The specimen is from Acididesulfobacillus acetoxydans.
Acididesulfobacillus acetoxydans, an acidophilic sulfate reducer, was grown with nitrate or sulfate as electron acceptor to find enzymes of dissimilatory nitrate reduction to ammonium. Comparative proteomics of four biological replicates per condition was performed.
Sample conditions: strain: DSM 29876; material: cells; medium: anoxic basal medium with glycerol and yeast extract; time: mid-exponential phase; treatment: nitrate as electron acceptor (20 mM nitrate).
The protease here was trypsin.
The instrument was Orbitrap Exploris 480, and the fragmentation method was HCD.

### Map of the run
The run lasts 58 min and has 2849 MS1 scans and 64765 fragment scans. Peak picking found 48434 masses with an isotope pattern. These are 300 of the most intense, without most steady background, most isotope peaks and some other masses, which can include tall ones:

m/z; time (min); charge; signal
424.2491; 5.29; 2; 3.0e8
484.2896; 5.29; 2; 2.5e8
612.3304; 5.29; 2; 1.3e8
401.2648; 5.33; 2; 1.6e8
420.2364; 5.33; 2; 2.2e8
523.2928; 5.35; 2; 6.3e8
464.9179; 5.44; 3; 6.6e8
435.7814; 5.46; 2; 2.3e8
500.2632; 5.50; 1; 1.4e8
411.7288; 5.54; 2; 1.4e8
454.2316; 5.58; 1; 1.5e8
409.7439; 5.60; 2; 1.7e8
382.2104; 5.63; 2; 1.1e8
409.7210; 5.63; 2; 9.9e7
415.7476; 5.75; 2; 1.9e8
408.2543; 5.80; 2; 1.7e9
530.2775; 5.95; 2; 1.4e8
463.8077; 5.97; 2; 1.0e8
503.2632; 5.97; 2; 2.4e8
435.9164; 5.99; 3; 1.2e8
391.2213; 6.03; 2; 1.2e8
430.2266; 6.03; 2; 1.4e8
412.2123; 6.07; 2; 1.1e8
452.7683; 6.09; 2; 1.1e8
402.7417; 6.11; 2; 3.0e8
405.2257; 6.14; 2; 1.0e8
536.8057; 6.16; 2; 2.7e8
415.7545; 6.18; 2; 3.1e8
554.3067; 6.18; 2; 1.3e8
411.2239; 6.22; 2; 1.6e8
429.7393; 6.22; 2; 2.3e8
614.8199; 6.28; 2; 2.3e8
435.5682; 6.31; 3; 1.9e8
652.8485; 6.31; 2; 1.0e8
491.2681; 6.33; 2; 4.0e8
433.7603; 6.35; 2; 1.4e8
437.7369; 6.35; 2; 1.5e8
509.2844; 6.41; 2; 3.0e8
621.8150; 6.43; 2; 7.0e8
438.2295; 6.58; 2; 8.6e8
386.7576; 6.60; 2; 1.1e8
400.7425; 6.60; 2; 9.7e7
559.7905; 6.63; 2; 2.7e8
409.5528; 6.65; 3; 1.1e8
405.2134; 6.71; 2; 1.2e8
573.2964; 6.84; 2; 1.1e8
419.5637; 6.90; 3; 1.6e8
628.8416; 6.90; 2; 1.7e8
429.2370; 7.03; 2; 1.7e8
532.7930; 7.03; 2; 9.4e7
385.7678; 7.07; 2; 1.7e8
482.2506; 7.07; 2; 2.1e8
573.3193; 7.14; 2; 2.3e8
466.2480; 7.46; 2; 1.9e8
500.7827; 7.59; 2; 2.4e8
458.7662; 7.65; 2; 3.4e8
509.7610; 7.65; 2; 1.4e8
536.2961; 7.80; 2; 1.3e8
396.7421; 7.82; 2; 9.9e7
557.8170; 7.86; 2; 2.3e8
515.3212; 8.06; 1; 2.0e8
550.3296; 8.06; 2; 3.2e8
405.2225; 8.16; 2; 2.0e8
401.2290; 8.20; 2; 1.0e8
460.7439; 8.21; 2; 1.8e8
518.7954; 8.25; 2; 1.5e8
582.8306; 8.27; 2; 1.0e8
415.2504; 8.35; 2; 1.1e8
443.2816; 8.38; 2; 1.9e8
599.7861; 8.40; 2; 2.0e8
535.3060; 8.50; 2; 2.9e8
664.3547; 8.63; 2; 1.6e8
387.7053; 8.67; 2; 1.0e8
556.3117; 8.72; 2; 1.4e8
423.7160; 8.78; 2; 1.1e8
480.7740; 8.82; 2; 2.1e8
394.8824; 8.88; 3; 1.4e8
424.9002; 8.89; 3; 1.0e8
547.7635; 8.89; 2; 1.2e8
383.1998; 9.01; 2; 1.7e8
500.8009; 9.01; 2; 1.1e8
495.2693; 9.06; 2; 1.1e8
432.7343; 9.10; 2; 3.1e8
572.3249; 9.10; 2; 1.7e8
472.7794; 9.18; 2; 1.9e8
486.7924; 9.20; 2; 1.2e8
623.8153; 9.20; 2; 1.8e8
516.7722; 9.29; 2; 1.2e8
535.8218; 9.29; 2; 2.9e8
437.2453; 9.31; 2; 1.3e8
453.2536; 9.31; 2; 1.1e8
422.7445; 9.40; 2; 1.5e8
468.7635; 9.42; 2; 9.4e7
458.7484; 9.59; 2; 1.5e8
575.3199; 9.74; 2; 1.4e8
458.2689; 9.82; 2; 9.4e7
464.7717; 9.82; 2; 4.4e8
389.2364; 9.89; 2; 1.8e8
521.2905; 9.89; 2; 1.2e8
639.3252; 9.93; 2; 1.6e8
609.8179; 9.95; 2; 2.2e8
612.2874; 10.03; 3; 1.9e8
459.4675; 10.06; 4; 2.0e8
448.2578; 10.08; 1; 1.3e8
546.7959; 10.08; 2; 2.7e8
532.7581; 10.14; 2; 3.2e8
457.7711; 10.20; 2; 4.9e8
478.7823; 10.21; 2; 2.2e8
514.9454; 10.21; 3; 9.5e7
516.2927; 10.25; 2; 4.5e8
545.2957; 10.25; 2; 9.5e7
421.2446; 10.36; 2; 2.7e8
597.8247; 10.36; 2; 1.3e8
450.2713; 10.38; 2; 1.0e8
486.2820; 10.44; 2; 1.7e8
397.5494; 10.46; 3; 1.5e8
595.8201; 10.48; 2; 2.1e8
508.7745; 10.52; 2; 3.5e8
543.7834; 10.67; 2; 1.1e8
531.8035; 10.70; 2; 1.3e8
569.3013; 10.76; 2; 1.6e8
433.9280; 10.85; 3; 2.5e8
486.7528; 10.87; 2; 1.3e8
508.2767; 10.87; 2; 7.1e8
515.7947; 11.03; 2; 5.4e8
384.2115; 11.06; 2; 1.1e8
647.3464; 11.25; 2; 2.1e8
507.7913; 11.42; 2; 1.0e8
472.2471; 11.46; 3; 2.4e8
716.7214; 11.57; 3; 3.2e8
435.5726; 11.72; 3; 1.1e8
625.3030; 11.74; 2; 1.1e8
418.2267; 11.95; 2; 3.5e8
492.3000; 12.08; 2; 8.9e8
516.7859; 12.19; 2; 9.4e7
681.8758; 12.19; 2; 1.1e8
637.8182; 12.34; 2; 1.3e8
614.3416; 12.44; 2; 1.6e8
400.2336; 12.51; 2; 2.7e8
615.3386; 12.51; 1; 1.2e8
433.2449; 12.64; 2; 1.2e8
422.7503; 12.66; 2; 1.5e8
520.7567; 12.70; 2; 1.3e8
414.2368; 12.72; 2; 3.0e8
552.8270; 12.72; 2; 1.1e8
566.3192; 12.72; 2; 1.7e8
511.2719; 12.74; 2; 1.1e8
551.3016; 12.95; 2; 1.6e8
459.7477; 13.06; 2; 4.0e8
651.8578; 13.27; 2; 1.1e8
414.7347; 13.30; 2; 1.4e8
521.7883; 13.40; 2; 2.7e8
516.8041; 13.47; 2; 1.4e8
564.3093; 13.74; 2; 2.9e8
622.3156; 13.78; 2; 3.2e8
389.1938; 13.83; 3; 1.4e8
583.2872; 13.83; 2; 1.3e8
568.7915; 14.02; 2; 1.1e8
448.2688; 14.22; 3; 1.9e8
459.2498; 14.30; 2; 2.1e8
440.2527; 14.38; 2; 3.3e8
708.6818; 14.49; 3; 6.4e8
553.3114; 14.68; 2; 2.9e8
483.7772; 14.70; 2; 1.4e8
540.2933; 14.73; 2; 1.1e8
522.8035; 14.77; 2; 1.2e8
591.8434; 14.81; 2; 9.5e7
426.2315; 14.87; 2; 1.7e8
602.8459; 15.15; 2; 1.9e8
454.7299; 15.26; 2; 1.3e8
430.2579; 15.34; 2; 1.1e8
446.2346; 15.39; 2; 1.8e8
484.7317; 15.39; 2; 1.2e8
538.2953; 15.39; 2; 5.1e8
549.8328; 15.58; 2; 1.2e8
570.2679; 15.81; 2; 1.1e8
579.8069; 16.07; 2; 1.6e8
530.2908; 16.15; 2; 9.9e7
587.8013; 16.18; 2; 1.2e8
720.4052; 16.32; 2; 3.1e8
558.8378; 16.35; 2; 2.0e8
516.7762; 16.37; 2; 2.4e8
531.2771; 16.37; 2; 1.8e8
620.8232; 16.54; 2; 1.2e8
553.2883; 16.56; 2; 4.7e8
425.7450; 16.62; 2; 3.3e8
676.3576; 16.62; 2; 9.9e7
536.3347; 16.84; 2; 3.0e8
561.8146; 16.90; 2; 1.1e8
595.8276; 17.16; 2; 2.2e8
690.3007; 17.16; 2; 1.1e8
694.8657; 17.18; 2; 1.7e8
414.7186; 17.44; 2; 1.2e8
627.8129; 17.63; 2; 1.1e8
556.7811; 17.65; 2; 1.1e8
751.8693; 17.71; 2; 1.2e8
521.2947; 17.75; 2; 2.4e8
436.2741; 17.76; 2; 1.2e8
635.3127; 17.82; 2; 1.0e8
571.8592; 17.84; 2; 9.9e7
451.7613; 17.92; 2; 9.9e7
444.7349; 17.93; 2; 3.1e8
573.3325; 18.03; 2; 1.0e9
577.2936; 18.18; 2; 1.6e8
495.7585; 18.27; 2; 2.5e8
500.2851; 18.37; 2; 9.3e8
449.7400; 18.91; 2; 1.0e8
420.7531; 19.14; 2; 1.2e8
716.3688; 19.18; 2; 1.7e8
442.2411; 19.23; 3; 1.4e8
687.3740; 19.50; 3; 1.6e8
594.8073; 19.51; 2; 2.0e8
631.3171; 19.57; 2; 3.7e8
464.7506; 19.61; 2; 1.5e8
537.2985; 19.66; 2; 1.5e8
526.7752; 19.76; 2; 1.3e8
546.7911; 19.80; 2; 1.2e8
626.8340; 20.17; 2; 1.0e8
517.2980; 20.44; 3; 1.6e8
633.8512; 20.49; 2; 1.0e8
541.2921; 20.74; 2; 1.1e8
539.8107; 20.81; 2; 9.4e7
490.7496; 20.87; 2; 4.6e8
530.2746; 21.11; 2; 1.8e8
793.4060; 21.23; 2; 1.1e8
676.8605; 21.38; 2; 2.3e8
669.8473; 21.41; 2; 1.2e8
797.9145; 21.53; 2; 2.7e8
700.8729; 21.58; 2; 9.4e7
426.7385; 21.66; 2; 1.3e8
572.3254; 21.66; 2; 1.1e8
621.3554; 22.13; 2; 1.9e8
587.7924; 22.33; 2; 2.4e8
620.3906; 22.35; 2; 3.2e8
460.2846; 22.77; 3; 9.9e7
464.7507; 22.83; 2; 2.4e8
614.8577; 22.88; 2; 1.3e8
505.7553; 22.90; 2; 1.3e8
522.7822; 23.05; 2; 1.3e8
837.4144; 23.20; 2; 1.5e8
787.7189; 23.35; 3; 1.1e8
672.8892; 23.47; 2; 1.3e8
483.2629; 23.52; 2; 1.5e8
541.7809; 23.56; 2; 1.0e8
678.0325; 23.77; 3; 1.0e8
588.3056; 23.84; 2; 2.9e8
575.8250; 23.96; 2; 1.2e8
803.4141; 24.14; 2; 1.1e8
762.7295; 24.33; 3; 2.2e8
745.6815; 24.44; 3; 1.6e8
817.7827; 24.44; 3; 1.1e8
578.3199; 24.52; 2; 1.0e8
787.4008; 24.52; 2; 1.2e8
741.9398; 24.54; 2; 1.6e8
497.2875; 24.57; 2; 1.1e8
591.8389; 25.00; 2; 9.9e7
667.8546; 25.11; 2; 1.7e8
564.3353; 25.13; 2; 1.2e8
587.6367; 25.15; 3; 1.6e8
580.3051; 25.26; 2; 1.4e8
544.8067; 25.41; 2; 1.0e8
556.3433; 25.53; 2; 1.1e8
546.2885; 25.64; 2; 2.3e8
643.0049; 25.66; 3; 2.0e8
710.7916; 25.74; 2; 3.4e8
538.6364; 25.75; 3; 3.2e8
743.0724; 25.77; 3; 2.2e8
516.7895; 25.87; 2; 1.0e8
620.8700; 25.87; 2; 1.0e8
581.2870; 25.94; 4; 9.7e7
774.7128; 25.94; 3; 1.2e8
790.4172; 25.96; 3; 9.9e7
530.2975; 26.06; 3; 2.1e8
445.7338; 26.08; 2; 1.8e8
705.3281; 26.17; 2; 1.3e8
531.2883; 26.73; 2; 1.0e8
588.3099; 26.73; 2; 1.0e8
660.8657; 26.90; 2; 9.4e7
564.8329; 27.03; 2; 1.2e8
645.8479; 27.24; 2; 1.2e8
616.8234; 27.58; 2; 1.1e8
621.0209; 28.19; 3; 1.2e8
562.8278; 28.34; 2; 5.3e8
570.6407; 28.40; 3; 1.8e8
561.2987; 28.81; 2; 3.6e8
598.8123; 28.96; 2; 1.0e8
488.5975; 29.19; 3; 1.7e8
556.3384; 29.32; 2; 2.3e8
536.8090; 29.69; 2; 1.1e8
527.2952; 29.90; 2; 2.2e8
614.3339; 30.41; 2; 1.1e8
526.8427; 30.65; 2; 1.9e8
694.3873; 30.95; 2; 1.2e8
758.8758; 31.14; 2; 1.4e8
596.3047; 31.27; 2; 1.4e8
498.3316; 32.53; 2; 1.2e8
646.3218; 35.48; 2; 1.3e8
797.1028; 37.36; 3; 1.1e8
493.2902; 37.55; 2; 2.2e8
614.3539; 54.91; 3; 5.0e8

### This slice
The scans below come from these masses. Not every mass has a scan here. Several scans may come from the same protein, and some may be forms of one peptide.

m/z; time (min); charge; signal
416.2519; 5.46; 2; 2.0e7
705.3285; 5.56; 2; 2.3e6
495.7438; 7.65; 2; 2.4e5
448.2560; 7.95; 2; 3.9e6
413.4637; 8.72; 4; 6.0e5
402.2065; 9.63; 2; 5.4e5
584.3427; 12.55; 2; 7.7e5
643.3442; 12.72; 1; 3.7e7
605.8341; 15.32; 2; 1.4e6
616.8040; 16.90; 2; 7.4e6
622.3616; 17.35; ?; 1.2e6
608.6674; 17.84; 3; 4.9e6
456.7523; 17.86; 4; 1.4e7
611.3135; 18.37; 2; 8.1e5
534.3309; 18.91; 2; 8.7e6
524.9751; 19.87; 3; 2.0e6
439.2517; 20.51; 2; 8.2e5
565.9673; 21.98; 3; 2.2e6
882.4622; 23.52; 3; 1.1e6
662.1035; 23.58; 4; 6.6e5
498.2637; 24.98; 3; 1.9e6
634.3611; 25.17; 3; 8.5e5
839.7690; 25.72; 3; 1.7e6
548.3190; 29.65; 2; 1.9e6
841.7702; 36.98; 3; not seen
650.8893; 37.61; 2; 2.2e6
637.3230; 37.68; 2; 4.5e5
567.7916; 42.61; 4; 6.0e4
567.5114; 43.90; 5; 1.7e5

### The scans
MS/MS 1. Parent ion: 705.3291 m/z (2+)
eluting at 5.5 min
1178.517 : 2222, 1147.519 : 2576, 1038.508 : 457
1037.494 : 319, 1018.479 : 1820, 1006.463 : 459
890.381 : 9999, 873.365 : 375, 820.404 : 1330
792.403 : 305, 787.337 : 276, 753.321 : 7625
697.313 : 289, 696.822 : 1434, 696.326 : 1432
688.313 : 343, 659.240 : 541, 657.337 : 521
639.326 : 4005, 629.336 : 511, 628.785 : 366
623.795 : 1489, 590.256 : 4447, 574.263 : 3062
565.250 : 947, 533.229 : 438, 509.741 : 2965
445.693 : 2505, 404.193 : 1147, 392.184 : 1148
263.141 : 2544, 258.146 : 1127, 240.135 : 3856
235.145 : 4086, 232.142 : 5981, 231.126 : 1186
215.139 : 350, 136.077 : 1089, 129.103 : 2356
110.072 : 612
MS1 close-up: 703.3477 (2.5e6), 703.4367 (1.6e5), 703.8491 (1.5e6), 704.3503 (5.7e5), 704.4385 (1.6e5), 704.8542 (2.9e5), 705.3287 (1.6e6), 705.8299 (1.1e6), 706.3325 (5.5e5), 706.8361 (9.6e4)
Suggested sequence: YVEKHYGEGDGR, probability 99%
Marked peaks: immonium H = 110.072, immonium Y = 136.077, y2 = 232.142, a2 = 235.145, int EK-H2O = 240.135, int EK = 258.146, b2 = 263.141, b3 = 392.184, y4 = 404.193, y8++ = 445.693, y9++ = 509.741, y5 = 533.229, y10++ = 574.263, y6 = 590.256, y11++ = 623.795, b5-H2O = 639.326, b5 = 657.337, precursor-H2O++ = 696.326, precursor-NH3++ = 696.822, y7 = 753.321, a6 = 792.403, b6 = 820.404, y8 = 890.381, b8 = 1006.463, y9 = 1018.479, y10 = 1147.519, b10 = 1178.517

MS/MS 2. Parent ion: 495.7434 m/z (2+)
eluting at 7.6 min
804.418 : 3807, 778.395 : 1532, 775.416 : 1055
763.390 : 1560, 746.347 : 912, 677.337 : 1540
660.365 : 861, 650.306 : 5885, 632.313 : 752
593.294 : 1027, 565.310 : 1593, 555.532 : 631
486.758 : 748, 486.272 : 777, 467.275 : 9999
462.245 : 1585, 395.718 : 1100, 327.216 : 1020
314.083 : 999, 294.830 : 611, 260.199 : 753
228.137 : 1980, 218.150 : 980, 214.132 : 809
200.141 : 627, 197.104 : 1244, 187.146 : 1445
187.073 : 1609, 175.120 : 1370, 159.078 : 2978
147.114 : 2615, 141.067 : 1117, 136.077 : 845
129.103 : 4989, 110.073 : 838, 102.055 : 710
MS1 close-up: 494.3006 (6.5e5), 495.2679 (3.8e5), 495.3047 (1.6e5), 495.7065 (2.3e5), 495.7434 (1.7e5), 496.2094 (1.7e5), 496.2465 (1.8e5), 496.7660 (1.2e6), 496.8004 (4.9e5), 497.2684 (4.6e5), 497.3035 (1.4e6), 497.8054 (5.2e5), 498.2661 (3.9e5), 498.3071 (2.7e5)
Suggested sequence: GEGSLEAAEK, probability 90%
Marked peaks: immonium E = 102.055, y1-H2O = 129.103, y1 = 147.114, a2 = 159.078, b2 = 187.073, y6 = 660.365, y8 = 804.418

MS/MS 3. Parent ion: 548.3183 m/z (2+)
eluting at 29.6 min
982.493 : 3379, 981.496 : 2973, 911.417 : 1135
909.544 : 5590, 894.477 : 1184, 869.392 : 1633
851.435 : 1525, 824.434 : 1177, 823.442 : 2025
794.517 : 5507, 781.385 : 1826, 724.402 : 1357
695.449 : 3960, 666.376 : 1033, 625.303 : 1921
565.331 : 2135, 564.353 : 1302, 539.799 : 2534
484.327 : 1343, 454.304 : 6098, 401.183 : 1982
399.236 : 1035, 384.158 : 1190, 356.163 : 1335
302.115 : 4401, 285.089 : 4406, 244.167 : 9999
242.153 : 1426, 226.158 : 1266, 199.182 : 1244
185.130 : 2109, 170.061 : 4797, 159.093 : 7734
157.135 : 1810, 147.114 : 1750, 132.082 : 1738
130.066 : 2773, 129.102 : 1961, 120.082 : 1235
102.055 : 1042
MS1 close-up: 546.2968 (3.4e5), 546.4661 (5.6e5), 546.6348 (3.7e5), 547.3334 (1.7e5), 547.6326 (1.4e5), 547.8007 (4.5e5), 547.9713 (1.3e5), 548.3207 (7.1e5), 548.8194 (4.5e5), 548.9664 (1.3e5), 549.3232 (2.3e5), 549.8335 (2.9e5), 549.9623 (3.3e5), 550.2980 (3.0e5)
Suggested sequence: WDVLQPLPK, probability 99%
Marked peaks: y1-H2O = 129.102, y1 = 147.114, immonium W = 159.093, y2-H2O = 226.158, int LQ = 242.153, y2 = 244.167, b2 = 302.115, b3 = 401.183, y4 = 454.304, precursor-NH3++ = 539.799, b5-NH3 = 625.303, y6 = 695.449, y7 = 794.517, y8 = 909.544

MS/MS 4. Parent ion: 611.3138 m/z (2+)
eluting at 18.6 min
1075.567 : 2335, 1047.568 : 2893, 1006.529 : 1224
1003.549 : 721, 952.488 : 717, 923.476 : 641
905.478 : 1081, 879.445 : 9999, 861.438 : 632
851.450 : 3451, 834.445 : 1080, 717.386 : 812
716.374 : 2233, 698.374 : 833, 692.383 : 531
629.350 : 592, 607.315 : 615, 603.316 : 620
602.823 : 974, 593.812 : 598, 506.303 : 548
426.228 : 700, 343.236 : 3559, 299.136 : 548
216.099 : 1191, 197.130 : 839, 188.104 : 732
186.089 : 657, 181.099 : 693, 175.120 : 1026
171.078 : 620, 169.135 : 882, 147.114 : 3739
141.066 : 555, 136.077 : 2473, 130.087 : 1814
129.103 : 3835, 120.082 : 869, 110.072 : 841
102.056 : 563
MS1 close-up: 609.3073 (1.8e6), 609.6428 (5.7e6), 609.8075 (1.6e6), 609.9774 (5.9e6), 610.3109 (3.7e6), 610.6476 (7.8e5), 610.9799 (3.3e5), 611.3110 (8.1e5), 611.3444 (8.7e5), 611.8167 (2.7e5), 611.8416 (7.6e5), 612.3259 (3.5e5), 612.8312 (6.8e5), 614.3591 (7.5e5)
Suggested sequence: NTTANIDIMTK, probability 99%
Marked peaks: y1-H2O = 129.103, y1-NH3 = 130.087, y1 = 147.114, a2 = 188.104, b2 = 216.099, b3-H2O = 299.136, y5 = 607.315, y7 = 834.445, y8 = 905.478, y9 = 1006.529

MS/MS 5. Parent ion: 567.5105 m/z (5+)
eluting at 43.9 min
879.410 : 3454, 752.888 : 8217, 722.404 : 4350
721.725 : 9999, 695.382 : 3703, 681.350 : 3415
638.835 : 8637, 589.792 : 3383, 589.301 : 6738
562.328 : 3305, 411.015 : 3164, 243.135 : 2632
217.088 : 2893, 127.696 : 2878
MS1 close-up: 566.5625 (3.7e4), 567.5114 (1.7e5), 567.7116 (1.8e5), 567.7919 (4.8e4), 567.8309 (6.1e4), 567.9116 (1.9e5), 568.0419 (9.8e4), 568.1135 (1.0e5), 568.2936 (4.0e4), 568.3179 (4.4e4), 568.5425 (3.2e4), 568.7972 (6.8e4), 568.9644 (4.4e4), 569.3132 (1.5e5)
Suggested sequence: IESEQLVKLM[Oxidation]SLGLSEKEAEETILK, probability 60%; else none of these, probability 40%
Marked peaks: b2 = 243.135, y11++ = 638.835, y12++ = 695.382

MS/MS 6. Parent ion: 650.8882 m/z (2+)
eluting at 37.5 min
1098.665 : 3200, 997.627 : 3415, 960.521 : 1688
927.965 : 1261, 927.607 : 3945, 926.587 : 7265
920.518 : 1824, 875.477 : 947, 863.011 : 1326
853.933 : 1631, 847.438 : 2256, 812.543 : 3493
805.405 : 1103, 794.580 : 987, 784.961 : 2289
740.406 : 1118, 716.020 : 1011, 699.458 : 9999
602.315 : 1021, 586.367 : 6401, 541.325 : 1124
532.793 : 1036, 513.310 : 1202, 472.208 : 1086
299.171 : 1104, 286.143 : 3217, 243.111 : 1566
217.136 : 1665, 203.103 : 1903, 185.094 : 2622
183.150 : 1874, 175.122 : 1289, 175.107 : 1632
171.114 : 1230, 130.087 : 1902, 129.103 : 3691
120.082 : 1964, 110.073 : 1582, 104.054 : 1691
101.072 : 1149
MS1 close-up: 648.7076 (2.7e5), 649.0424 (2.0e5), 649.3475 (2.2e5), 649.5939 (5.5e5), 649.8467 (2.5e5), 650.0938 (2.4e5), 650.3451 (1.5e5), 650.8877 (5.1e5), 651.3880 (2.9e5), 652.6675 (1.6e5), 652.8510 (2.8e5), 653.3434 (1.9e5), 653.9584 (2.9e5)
Suggested sequence: TTTANLLANILR, probability 99%
Marked peaks: a2 = 175.107, y1 = 175.122, b2-H2O = 185.094, b2 = 203.103, b3-H2O = 286.143, b5-NH3 = 472.208, y10-NH3++ = 541.325, y5 = 586.367, b6 = 602.315, y6 = 699.458, y7 = 812.543, y8 = 926.587, y9 = 997.627, y10 = 1098.665

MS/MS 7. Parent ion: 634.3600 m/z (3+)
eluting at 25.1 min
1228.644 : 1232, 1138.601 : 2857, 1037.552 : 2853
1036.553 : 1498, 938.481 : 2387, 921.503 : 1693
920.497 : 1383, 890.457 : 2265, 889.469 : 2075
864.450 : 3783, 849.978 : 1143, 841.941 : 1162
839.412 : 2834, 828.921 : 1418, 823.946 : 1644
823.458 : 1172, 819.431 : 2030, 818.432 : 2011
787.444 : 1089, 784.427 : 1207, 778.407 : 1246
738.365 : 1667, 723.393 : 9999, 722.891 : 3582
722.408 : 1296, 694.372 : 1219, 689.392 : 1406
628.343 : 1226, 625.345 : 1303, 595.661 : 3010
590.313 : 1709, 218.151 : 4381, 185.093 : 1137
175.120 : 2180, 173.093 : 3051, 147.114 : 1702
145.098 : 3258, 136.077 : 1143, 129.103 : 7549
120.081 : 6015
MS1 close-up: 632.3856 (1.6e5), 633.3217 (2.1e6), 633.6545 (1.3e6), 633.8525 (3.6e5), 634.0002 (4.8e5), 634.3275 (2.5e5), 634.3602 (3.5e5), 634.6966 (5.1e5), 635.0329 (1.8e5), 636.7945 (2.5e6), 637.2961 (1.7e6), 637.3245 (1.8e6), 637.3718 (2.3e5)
Suggested sequence: VRDIVVERESLFPSVR, probability 60%; else none of these, probability 40%
Marked peaks: immonium F = 120.081, y1 = 175.120, precursor-H2O+++ = 628.343, b12++ = 722.408, y7-H2O = 787.444, y14++ = 823.458
Probably mixed in: KTVVTGVEMFR (2+), giving y6 = 738.365, y7 = 839.412, y8 = 938.481, y9 = 1037.552

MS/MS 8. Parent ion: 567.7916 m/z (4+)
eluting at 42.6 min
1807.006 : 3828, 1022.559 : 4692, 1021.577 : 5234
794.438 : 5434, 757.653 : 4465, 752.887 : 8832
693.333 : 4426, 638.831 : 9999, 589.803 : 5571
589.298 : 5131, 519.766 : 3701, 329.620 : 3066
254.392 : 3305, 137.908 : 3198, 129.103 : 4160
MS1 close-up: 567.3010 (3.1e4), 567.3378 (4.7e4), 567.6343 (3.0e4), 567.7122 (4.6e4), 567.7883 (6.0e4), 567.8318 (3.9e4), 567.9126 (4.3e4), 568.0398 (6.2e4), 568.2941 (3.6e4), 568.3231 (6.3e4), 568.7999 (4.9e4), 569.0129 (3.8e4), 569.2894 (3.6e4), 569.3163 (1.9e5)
Suggested sequence: MHPVDLADIVENLSHHERR, probability 60%; else none of these, probability 40%
Marked peaks: y9++ = 589.298, y9++ 13C = 589.803, y10++ = 638.831, b6 = 693.333, y12++ = 752.887

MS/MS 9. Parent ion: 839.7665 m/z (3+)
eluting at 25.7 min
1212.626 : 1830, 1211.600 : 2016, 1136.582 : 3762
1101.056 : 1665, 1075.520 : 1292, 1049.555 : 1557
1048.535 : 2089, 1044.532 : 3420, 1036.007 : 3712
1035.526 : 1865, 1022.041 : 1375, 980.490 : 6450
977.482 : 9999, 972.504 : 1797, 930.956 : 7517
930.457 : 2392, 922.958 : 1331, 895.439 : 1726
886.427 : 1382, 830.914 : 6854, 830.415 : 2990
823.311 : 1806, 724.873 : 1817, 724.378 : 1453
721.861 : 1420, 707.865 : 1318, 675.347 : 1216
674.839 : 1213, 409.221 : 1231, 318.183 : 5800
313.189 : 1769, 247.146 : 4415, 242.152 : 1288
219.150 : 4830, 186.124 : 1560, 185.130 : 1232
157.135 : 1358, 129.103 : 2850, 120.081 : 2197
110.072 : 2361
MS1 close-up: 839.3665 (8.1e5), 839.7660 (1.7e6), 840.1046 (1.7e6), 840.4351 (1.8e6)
Suggested sequence: FVALQVAEPDVHYAPVKEDAYR, probability 90%
Marked peaks: immonium H = 110.072, immonium F = 120.081, a2 = 219.150, b2 = 247.146, int ALQ = 313.189, b3 = 318.183, y3 = 409.221, y11++ = 674.839, y11++ 13C = 675.347, y12++ = 724.378, y12++ 13C = 724.873, y14++ = 830.415, y15-NH3++ = 886.427, y16++ = 930.457, y9 = 1048.535, y10 = 1211.600

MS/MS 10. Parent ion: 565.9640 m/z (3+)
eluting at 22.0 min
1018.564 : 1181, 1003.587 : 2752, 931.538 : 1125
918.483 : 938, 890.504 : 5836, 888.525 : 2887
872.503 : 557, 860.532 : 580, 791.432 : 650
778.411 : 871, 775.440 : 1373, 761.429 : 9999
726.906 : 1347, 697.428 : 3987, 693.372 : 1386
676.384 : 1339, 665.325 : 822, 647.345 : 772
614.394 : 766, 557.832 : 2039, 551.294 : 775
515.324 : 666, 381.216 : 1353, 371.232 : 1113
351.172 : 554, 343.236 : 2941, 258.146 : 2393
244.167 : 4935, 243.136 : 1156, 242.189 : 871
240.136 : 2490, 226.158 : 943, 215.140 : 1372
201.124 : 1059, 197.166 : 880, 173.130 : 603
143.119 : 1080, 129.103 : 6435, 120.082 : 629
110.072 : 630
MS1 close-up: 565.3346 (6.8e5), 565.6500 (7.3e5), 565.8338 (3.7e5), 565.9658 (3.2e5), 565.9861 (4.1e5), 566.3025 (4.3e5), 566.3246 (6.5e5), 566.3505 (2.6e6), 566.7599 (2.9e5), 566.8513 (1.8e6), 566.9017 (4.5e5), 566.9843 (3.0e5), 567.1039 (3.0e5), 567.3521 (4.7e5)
Suggested sequence: VADLHEIPQGAYNIR, probability 60%; else none of these, probability 40%
Marked peaks: immonium H = 110.072, a2 = 143.119, a3 = 258.146, b4-H2O = 381.216, b6 = 665.325, y6 = 693.372, b7 = 778.411, y8 = 918.483
Probably mixed in: KIEFVSALPK (2+), giving y2 = 244.167, b3 = 371.232, b7 = 775.440, b8 = 888.525, y8 = 890.504, y9 = 1003.587

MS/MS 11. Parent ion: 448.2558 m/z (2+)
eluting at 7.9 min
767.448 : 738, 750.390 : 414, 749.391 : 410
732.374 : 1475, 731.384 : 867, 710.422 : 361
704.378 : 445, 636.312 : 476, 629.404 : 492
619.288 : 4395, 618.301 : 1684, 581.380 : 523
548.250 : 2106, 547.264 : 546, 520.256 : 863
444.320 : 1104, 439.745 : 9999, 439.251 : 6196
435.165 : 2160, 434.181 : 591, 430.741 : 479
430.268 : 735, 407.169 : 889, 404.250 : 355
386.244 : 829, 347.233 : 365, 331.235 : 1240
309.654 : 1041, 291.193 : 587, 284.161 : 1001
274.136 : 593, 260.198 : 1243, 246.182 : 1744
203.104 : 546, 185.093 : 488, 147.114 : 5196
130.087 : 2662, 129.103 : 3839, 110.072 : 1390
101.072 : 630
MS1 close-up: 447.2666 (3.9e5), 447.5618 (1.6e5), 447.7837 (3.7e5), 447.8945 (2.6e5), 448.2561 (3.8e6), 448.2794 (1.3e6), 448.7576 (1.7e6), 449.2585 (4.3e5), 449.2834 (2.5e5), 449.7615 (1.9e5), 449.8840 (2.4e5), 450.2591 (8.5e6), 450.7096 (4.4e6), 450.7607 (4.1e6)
Suggested sequence: QGEHLALK, probability 99%
Marked peaks: a1 = 101.072, immonium H = 110.072, y1-H2O = 129.103, y1-NH3 = 130.087, y1 = 147.114, y2 = 260.198, b5-H2O++ = 274.136, y5++ = 291.193, b6-H2O++ = 309.654, y3 = 331.235, b4-H2O = 434.181, b4-NH3 = 435.165, precursor-H2O++ = 439.251, precursor-NH3++ = 439.745, y4 = 444.320, b5-H2O = 547.264, b5-NH3 = 548.250, y5 = 581.380, b6-H2O = 618.301, b6-NH3 = 619.288, b6 = 636.312, y6 = 710.422, b7-H2O = 731.384, b7-NH3 = 732.374, b7 = 749.391, y7 = 767.448

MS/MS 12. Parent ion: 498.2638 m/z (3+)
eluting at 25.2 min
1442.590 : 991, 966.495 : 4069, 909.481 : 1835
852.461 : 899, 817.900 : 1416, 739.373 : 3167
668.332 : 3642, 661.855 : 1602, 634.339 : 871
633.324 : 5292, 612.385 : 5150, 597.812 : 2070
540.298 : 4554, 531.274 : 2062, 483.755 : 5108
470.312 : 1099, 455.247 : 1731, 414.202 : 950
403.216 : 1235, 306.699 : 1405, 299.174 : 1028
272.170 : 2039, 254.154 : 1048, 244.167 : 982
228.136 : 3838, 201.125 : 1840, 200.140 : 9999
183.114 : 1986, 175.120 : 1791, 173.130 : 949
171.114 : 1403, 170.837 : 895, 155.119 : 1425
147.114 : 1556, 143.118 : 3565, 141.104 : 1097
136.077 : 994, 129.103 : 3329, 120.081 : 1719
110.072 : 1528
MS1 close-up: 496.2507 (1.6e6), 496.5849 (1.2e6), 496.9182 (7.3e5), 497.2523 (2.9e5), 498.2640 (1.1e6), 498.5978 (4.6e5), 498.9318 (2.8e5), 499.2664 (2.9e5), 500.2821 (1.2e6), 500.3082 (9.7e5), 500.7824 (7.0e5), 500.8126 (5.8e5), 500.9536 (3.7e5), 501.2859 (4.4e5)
Suggested sequence: NIADLGGLAHQMPR, probability 99%
Marked peaks: immonium H = 110.072, int LG-CO = 143.118, int LG = 171.114, y1 = 175.120, a2 = 200.140, b2 = 228.136, y2 = 272.170, b3 = 299.174, y3 = 403.216, b4 = 414.202, y8++ = 455.247, y9++ = 483.755, y4 = 531.274, y10++ = 540.298, y11++ = 597.812, y12++ = 633.324, y5 = 668.332, y6 = 739.373, y7 = 852.461, y8 = 909.481, y9 = 966.495

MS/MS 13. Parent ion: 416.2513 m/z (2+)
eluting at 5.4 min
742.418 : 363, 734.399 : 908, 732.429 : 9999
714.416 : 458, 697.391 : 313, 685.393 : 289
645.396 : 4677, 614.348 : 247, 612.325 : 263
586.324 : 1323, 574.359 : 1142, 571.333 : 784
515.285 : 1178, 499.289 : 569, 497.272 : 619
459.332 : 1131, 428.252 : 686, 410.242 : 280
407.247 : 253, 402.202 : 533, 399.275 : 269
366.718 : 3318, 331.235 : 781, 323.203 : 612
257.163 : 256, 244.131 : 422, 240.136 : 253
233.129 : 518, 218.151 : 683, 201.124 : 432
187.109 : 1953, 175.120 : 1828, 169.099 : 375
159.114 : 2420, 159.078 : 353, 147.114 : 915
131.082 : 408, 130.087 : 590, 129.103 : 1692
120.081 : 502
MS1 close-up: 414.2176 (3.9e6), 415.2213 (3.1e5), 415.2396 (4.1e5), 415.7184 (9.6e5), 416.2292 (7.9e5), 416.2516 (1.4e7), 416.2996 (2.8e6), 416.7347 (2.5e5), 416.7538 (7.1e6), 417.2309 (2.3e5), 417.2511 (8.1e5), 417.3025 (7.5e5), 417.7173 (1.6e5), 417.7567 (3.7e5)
Suggested sequence: VSADKLAK, probability 99%
Marked peaks: y1-H2O = 129.103, y1-NH3 = 130.087, int SA-CO = 131.082, y1 = 147.114, int SA = 159.078, a2 = 159.114, b2-H2O = 169.099, b2 = 187.109, y2-NH3 = 201.124, y2 = 218.151, b3-H2O = 240.136, int DK = 244.131, y6++ = 323.203, y3 = 331.235, y7++ = 366.718, int SADK = 402.202, precursor-H2O++ = 407.247, int ADKL = 428.252, y4 = 459.332, y5 = 574.359, b6 = 614.348, y6 = 645.396, b7 = 685.393, y7-H2O = 714.416, y7 = 732.429

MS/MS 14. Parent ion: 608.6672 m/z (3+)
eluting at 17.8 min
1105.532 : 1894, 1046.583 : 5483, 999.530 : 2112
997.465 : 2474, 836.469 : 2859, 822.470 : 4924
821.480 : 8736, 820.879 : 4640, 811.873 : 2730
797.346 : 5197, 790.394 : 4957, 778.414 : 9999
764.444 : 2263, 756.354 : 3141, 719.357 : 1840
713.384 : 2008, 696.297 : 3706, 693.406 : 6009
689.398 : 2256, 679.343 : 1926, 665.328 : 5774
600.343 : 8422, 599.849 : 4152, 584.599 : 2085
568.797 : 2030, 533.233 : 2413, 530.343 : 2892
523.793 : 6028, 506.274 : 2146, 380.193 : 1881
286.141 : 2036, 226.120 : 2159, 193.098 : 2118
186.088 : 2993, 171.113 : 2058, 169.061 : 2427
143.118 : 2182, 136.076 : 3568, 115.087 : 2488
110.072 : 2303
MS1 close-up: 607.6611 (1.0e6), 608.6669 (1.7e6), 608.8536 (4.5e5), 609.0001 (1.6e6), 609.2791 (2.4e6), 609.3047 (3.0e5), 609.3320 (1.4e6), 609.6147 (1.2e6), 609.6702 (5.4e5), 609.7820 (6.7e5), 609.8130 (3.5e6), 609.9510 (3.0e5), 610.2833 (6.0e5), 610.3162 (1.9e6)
Suggested sequence: VADLHEIPQGAYNIRK, probability 99%
Marked peaks: immonium H = 110.072, immonium Y = 136.076, a2 = 143.118, b2 = 171.113, b3 = 286.141, int LHE = 380.193, y9++ = 523.793, y4 = 530.343, b6 = 665.328, y5 = 693.406, y12++ = 713.384, y6 = 764.444, b7 = 778.414, y9 = 1046.583
Probably mixed in: GYSLTYGEDGR (2+), giving y5 = 533.233, y6 = 696.297, y7 = 797.346, y9 = 997.465

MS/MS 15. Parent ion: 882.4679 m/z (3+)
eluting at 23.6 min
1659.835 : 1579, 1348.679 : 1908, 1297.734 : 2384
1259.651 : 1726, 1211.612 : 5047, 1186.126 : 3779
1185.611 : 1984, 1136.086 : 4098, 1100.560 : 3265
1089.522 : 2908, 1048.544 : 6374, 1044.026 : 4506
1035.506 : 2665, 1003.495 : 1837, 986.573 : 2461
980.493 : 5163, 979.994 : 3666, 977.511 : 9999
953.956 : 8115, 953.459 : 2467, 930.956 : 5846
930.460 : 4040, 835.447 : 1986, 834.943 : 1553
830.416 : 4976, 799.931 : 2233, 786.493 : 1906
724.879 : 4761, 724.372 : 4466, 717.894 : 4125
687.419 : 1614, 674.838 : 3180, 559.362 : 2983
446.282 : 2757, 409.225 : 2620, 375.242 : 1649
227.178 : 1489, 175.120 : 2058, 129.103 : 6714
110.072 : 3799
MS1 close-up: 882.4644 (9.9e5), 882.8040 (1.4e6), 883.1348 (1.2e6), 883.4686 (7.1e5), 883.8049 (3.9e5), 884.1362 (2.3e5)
Compared with scan 9, this peptide measures about 128.10 Da heavier. The peaks in common include scan 9's y3, y9, y10, y11++, y12++, y14++ and y16++. Shifted by that mass: that scan's b2 to 375.242 (b3 here), b3 to 446.282 (b4 here).
Suggested sequence: KFVALQVAEPDVHYAPVKEDAYR, probability 99%
Marked peaks: immonium H = 110.072, y1 = 175.120, b3 = 375.242, y3 = 409.225, b4 = 446.282, b5 = 559.362, y11++ = 674.838, b6 = 687.419, b13++ = 717.894, y12++ = 724.372, y12++ 13C = 724.879, b7 = 786.493, y14++ = 830.416, b15++ = 834.943, b15++ 13C = 835.447, y16++ = 930.460, y16++ 13C = 930.956, y8 = 977.511, y17++ = 979.994, y17++ 13C = 980.493, b9 = 986.573, y18-NH3++ = 1035.506, y18++ = 1044.026, y9 = 1048.544, y19++ = 1100.560, y20++ = 1136.086, y21++ = 1185.611, y10 = 1211.612, b12 = 1297.734, y11 = 1348.679, y14 = 1659.835

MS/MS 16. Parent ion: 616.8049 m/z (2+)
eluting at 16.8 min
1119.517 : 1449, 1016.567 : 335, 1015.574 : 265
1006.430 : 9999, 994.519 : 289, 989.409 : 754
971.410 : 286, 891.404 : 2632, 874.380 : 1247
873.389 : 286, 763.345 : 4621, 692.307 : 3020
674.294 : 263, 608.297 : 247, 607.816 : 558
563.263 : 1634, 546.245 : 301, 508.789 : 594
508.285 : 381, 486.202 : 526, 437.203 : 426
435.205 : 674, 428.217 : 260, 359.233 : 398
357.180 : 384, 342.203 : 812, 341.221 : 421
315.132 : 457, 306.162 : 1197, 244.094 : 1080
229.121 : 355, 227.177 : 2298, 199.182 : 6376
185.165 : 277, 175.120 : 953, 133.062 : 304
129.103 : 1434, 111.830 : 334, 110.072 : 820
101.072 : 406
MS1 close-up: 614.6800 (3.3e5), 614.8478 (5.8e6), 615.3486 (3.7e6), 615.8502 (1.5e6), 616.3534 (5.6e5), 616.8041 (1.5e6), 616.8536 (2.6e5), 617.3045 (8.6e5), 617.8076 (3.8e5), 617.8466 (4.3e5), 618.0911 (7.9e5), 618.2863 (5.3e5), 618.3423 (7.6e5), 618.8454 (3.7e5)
Suggested sequence: LLDQAEQEMR, probability 99%
Marked peaks: immonium Q = 101.072, y1 = 175.120, a2 = 199.182, b2 = 227.177, int LD = 229.121, int DQ = 244.094, y2 = 306.162, int DQA = 315.132, b3 = 342.203, int LDQ = 357.180, int LDQA = 428.217, y3 = 435.205, y7-H2O++ = 437.203, y4 = 563.263, precursor-NH3++ = 608.297, y5-H2O = 674.294, y5 = 692.307, y6 = 763.345, y7-H2O = 873.389, y7-NH3 = 874.380, y7 = 891.404, y8-NH3 = 989.409, y8 = 1006.430, y9 = 1119.517

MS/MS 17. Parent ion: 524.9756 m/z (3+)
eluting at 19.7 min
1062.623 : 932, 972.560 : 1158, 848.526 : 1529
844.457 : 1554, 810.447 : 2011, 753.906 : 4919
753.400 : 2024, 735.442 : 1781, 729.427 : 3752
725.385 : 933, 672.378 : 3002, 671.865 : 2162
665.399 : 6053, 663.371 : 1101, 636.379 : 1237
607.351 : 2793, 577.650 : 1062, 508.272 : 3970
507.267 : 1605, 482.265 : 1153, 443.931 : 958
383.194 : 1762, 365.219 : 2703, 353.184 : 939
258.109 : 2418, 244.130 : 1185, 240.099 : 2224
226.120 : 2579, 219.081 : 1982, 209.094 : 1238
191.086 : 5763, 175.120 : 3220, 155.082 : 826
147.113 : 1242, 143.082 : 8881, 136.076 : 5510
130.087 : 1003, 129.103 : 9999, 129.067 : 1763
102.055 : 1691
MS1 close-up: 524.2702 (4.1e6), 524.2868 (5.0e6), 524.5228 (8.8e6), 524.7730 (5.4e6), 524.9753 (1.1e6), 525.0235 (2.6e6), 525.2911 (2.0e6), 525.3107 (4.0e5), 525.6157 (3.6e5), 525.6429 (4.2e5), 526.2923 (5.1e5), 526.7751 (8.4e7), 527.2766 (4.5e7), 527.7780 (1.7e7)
Suggested sequence: DKPGIDVIVKPYTK, probability 99%
Marked peaks: y1-H2O = 129.103, y1-NH3 = 130.087, immonium Y = 136.076, y1 = 147.113, b2-H2O = 226.120, b2 = 244.130, int PGID = 383.194, y12+++ = 443.931, int PGIDV = 482.265, y4 = 508.272, y5 = 636.379, b12++ = 663.371, y12++ = 665.399, b7 = 725.385, y6 = 735.442, y7 = 848.526, y9 = 1062.623

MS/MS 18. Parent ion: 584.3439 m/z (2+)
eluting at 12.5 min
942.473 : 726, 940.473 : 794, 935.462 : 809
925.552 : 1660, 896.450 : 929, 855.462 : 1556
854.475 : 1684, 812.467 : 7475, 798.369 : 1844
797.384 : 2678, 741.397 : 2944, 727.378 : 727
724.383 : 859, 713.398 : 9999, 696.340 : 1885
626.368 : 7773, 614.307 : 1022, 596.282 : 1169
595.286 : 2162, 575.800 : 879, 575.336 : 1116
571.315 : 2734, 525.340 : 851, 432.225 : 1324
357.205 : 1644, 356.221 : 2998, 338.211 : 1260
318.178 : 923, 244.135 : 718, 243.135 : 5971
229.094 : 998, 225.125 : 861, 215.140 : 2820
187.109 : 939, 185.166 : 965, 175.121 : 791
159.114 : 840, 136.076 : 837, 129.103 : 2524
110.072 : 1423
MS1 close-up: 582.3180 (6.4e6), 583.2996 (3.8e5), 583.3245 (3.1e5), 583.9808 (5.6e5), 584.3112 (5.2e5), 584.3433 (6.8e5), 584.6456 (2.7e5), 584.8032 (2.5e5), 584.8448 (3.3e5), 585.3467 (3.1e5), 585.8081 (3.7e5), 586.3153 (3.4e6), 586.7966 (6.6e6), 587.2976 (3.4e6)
Suggested sequence: ELIVSPPERK, probability 90%
Marked peaks: y1-H2O = 129.103, int VS-CO = 159.114, int VS = 187.109, a2 = 215.140, b2-H2O = 225.125, b2 = 243.135, b3-H2O = 338.211, b3 = 356.221, y6++ = 357.205, precursor-H2O++ = 575.336, y5 = 626.368, y6 = 713.398, y7 = 812.467, y8 = 925.552
Probably mixed in: NNTKPSVIVTTYNNGK (3+), giving b2 = 229.094, y3 = 318.178, y4 = 432.225, y5 = 595.286, y6 = 696.340, b7 = 741.397, y7 = 797.384, b8 = 854.475, y8 = 896.450

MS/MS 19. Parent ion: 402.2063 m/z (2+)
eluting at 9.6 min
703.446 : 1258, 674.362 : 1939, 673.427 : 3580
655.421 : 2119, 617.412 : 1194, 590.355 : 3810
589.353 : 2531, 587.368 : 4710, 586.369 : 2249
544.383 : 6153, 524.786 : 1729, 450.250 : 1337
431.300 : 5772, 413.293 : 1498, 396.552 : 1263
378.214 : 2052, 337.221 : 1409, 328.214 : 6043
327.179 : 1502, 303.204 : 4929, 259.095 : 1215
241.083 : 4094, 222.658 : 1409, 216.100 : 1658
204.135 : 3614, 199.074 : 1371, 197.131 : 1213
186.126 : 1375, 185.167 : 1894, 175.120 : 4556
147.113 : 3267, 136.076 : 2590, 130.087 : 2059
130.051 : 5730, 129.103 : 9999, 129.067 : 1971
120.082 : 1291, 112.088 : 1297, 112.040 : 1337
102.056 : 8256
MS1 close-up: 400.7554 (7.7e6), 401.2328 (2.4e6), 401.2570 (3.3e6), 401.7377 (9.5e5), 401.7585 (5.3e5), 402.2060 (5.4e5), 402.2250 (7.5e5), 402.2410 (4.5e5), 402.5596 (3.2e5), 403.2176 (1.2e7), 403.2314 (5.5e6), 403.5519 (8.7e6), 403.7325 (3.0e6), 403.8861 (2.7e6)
Suggested sequence: EDAANRK, probability 85%; else none of these, probability 15%
Marked peaks: a1 = 102.056, immonium R-NH3 = 112.088, y1-H2O = 129.103, y1-NH3 = 130.087, y1 = 147.113, y6 = 674.362

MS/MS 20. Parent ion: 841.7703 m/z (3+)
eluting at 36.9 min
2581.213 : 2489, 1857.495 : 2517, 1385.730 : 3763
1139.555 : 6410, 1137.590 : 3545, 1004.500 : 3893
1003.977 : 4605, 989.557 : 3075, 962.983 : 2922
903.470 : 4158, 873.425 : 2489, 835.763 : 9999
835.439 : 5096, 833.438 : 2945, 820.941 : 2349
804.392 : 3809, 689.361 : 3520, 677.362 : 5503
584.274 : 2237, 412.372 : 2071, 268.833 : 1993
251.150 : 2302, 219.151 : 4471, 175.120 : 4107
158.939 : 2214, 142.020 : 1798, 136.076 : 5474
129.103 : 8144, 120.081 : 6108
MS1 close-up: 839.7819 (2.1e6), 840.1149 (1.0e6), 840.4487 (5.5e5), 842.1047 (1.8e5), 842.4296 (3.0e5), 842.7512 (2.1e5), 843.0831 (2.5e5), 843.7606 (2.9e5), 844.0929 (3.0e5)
Suggested sequence: NYLINEHPDAIINLVDGTNLER, probability 60%; else none of these, probability 40%
Marked peaks: immonium Y = 136.076, y1 = 175.120, b10++ = 584.274, y6 = 689.361, y7 = 804.392, precursor-H2O+++ = 835.763, y8 = 903.470

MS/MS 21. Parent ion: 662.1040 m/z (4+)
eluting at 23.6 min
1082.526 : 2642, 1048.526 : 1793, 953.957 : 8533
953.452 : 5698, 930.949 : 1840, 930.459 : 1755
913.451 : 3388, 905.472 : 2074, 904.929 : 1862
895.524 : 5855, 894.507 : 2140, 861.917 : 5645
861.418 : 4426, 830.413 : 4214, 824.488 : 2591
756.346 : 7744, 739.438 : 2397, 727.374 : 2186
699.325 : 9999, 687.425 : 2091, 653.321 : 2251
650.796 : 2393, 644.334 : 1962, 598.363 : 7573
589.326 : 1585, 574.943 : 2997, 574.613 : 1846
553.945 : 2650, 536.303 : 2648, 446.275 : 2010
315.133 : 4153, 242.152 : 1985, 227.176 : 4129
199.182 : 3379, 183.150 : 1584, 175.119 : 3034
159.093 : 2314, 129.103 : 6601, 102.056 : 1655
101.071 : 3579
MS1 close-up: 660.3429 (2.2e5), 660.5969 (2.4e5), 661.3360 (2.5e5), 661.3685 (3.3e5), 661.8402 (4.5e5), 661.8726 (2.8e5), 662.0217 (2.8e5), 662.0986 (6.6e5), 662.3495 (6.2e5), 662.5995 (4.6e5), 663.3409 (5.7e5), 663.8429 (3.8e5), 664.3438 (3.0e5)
Same neutral mass as scan 15, in a different charge state and at about the same time. Shared peaks include that scan's b4, b6, y1, y9, y14++ and y16++.
Suggested sequence: KFVALQVAEPDVHYAPVKEDAYR, probability 90%
Marked peaks: immonium Q = 101.071, immonium E = 102.056, y1 = 175.119, b4 = 446.275, y14+++ = 553.945, b6 = 687.425, y14++ = 830.413, y16++ = 930.459, y9 = 1048.526

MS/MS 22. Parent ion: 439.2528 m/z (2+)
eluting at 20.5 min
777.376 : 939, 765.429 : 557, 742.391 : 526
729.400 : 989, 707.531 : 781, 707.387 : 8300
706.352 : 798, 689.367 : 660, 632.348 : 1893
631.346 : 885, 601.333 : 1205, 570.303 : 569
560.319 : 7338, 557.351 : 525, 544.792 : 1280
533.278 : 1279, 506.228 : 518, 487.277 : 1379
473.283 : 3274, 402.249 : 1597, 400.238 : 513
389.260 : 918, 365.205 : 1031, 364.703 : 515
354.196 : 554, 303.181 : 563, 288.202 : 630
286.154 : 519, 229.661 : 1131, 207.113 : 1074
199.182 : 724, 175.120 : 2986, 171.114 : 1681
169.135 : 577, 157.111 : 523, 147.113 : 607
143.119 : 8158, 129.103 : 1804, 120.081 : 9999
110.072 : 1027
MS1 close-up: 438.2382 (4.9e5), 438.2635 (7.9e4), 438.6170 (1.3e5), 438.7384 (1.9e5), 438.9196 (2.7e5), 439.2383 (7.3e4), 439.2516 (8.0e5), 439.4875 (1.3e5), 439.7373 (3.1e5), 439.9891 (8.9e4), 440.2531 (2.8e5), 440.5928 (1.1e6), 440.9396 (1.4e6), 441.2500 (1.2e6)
Suggested sequence: GIFSAVQR, probability 99%
Marked peaks: immonium F = 120.081, a2 = 143.119, y1-H2O = 157.111, b2 = 171.114, y1 = 175.120, y2-NH3 = 286.154, y2 = 303.181, y6++ = 354.196, y3 = 402.249, y4 = 473.283, y5 = 560.319, y6 = 707.387

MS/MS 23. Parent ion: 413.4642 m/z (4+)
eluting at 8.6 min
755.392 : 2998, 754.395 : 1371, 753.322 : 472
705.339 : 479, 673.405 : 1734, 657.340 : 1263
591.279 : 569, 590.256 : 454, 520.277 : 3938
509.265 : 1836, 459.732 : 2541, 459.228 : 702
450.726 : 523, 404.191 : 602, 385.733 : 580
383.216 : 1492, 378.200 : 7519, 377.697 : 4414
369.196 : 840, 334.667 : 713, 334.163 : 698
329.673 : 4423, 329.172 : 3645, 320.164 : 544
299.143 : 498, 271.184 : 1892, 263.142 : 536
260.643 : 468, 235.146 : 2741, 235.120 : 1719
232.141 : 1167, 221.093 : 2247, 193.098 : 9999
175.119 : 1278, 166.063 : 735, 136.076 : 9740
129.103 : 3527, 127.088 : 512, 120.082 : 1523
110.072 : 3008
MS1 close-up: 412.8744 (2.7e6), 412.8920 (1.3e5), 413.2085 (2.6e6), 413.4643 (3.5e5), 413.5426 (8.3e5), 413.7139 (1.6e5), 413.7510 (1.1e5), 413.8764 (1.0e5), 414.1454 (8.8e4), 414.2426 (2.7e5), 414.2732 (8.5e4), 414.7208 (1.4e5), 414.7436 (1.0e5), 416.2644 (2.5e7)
Against scan 1, the neutral mass is about 241.18 Da heavier. Recurring here: that scan's y2, y4, y6 and y7.
Suggested sequence: LKYVEKHYGEGDGR, probability 90%
Marked peaks: immonium H = 110.072, immonium Y = 136.076, y1 = 175.119, y2 = 232.141, y4 = 404.191, y6 = 590.256, y12++ = 705.339, y7 = 753.322
Probably mixed in: GYVYPHHHAR (3+), giving b2 = 221.093, b3 = 320.164, y3 = 383.216, y4 = 520.277, y5 = 657.340, y6 = 754.395

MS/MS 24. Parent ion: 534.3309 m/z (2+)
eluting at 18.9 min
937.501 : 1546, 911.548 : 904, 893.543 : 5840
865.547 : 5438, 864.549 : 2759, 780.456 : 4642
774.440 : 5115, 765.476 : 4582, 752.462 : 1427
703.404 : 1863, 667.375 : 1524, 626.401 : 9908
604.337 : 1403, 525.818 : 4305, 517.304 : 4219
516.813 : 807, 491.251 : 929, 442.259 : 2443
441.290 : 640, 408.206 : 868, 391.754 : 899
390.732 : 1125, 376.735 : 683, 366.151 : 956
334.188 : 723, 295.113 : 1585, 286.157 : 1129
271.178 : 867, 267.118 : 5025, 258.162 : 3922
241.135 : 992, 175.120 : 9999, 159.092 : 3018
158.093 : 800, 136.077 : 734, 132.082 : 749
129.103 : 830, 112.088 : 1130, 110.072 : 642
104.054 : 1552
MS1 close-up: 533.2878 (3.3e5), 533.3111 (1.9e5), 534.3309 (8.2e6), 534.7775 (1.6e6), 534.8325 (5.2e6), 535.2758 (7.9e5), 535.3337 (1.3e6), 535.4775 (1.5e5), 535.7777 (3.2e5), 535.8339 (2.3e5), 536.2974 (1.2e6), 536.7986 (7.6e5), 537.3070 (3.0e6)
Suggested sequence: WVRPQLIR, probability 99%
Marked peaks: immonium R-NH3 = 112.088, y1-NH3 = 158.093, immonium W = 159.092, y1 = 175.120, a2 = 258.162, y2-NH3 = 271.178, b2 = 286.157, b5++ = 334.188, b6++ = 390.732, y6++ = 391.754, y7++ = 441.290, b3 = 442.259, precursor-NH3++ = 525.818, y5 = 626.401, b5 = 667.375, a6 = 752.462, y6-NH3 = 765.476, b6 = 780.456, y7-NH3 = 864.549, a7 = 865.547, b7 = 893.543
Probably mixed in: MYAVIETGGK (2+), giving b2 = 295.113, b3 = 366.151, y5 = 491.251, y6 = 604.337, y7 = 703.404, y8 = 774.440, y9 = 937.501

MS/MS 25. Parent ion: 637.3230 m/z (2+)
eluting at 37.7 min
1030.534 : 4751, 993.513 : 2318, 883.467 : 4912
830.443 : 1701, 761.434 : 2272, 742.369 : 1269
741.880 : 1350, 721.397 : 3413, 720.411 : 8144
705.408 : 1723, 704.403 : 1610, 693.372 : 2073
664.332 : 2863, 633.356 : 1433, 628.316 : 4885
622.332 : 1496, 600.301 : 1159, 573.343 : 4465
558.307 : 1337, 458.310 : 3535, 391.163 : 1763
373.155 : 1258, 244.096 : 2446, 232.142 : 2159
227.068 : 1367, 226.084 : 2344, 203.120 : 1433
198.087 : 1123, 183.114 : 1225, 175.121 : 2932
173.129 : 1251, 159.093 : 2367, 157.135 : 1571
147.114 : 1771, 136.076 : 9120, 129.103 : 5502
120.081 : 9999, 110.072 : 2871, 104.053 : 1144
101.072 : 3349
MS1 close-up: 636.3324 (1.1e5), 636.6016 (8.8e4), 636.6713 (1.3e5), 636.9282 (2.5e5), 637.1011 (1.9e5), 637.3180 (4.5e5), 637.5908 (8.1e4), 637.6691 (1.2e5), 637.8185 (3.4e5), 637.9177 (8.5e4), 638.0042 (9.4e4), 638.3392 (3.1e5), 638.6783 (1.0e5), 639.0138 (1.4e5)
Suggested sequence: QDFYFDLIGR, probability 90%
Marked peaks: a1 = 101.072, immonium F = 120.081, immonium Y = 136.076, y1 = 175.121, b2-H2O = 226.084, b2-NH3 = 227.068, y2 = 232.142, b2 = 244.096, b3-H2O = 373.155, b3 = 391.163, y4 = 458.310, y5 = 573.343, precursor-H2O++ = 628.316, y6 = 720.411, y7 = 883.467, y8 = 1030.534

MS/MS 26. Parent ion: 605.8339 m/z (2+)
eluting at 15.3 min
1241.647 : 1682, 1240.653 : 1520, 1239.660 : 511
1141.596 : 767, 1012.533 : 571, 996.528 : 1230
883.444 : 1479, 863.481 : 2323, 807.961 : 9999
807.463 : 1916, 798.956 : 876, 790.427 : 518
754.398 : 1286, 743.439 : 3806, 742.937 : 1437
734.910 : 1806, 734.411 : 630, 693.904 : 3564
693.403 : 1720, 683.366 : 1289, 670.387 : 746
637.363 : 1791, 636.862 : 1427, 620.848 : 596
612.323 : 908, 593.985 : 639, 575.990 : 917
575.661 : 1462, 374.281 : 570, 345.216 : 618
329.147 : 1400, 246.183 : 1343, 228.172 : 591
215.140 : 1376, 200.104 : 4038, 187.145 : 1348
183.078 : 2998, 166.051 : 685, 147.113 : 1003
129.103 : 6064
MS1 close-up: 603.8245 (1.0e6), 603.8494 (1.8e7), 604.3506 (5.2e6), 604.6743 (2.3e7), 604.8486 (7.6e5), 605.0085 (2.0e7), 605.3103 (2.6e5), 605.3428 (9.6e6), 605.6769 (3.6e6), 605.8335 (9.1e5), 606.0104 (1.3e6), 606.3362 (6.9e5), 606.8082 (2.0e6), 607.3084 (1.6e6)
Suggested sequence: TLLEAAAAHTGR, probability 90%
Marked peaks: a2 = 187.145, b2 = 215.140, y6 = 612.323, b7 = 670.387, y7 = 683.366, y8 = 754.398, y9 = 883.444, y10 = 996.528

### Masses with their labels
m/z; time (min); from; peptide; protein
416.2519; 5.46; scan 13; VSADKLAK; CBS domain protein (A0A8S0WND8)
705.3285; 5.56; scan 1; YVEKHYGEGDGR; Conserved protein (A0A8S0WYY6)
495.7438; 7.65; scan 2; GEGSLEAAEK; Ferrous iron transport protein B (A0A8S0X5V4)
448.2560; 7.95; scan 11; QGEHLALK; CBS domain protein (A0A8S0WND8)
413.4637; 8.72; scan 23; LKYVEKHYGEGDGR; Conserved protein (A0A8S0WYY6)
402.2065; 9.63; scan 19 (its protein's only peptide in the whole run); EDAANRK; GSN of Bos taurus, a contaminant (rests on one peptide)
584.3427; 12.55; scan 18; ELIVSPPERK; CBS domain protein (A0A8S0WND8)
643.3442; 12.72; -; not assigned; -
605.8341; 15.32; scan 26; TLLEAAAAHTGR; murT
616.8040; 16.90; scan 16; LLDQAEQEMR; xseB
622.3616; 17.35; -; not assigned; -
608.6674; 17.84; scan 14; VADLHEIPQGAYNIRK; Conserved protein (A0A8S0WYY6)
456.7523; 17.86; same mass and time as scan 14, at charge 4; VADLHEIPQGAYNIRK; Conserved protein (A0A8S0WYY6)
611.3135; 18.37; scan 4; NTTANIDIMTK; Conserved protein (A0A8S0WYY6)
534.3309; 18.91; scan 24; WVRPQLIR; CBS domain protein (A0A8S0WND8)
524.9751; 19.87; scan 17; DKPGIDVIVKPYTK; Conserved protein (A0A8S0WYY6)
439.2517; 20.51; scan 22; GIFSAVQR; Methylase involved in ubiquinone/menaquinone biosynthesis (A0A8S0WG03)
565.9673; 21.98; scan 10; VADLHEIPQGAYNIR (uncertain); Conserved protein (A0A8S0WYY6), if the peptide is right
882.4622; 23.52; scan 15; KFVALQVAEPDVHYAPVKEDAYR; CBS domain protein (A0A8S0WND8)
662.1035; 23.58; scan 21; KFVALQVAEPDVHYAPVKEDAYR; CBS domain protein (A0A8S0WND8)
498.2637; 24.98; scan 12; NIADLGGLAHQMPR; NADH-quinone oxidoreductase subunit M (A0A8S0Y424)
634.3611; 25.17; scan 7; VRDIVVERESLFPSVR (uncertain); CBS domain protein (A0A8S0WND8), if the peptide is right
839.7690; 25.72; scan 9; FVALQVAEPDVHYAPVKEDAYR; CBS domain protein (A0A8S0WND8)
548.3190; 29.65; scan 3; WDVLQPLPK; CBS domain protein (A0A8S0WND8)
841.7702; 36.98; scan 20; NYLINEHPDAIINLVDGTNLER (uncertain); Ferrous iron transport protein B (A0A8S0X5V4), if the peptide is right
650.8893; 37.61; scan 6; TTTANLLANILR; murT
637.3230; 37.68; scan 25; QDFYFDLIGR; Conserved protein (A0A8S0WYY6)
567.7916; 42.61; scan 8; MHPVDLADIVENLSHHERR (uncertain); CBS domain protein (A0A8S0WND8), if the peptide is right
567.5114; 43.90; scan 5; IESEQLVKLM[Oxidation]SLGLSEKEAEETILK (uncertain); Conserved protein (A0A8S0WYY6), if the peptide is right

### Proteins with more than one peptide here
- Scans 1, 4, 14, 17, 23 and 25: 6 peptides of Conserved protein (DEACI_2399, A0A8S0WYY6). These scans cover residues 13-28, 36-46, 48-61, 124-137 and 226-235 of its 306 residues. Scans 5 and 10 may belong here too.
- Scans 3, 9, 11, 13, 15, 18, 21 and 24: 7 peptides of CBS domain protein (DEACI_1908, A0A8S0WND8). These scans cover residues 67-89, 150-182 and 340-349 of its 412 residues. Scans 7 and 8 may belong here too.
- Scans 6 and 26: 2 peptides of Lipid II isoglutaminyl synthase (glutamine-hydrolyzing) subunit MurT (murT, A0A8S0VWB9). These scans cover residues 65-76 and 461-472 of its 482 residues.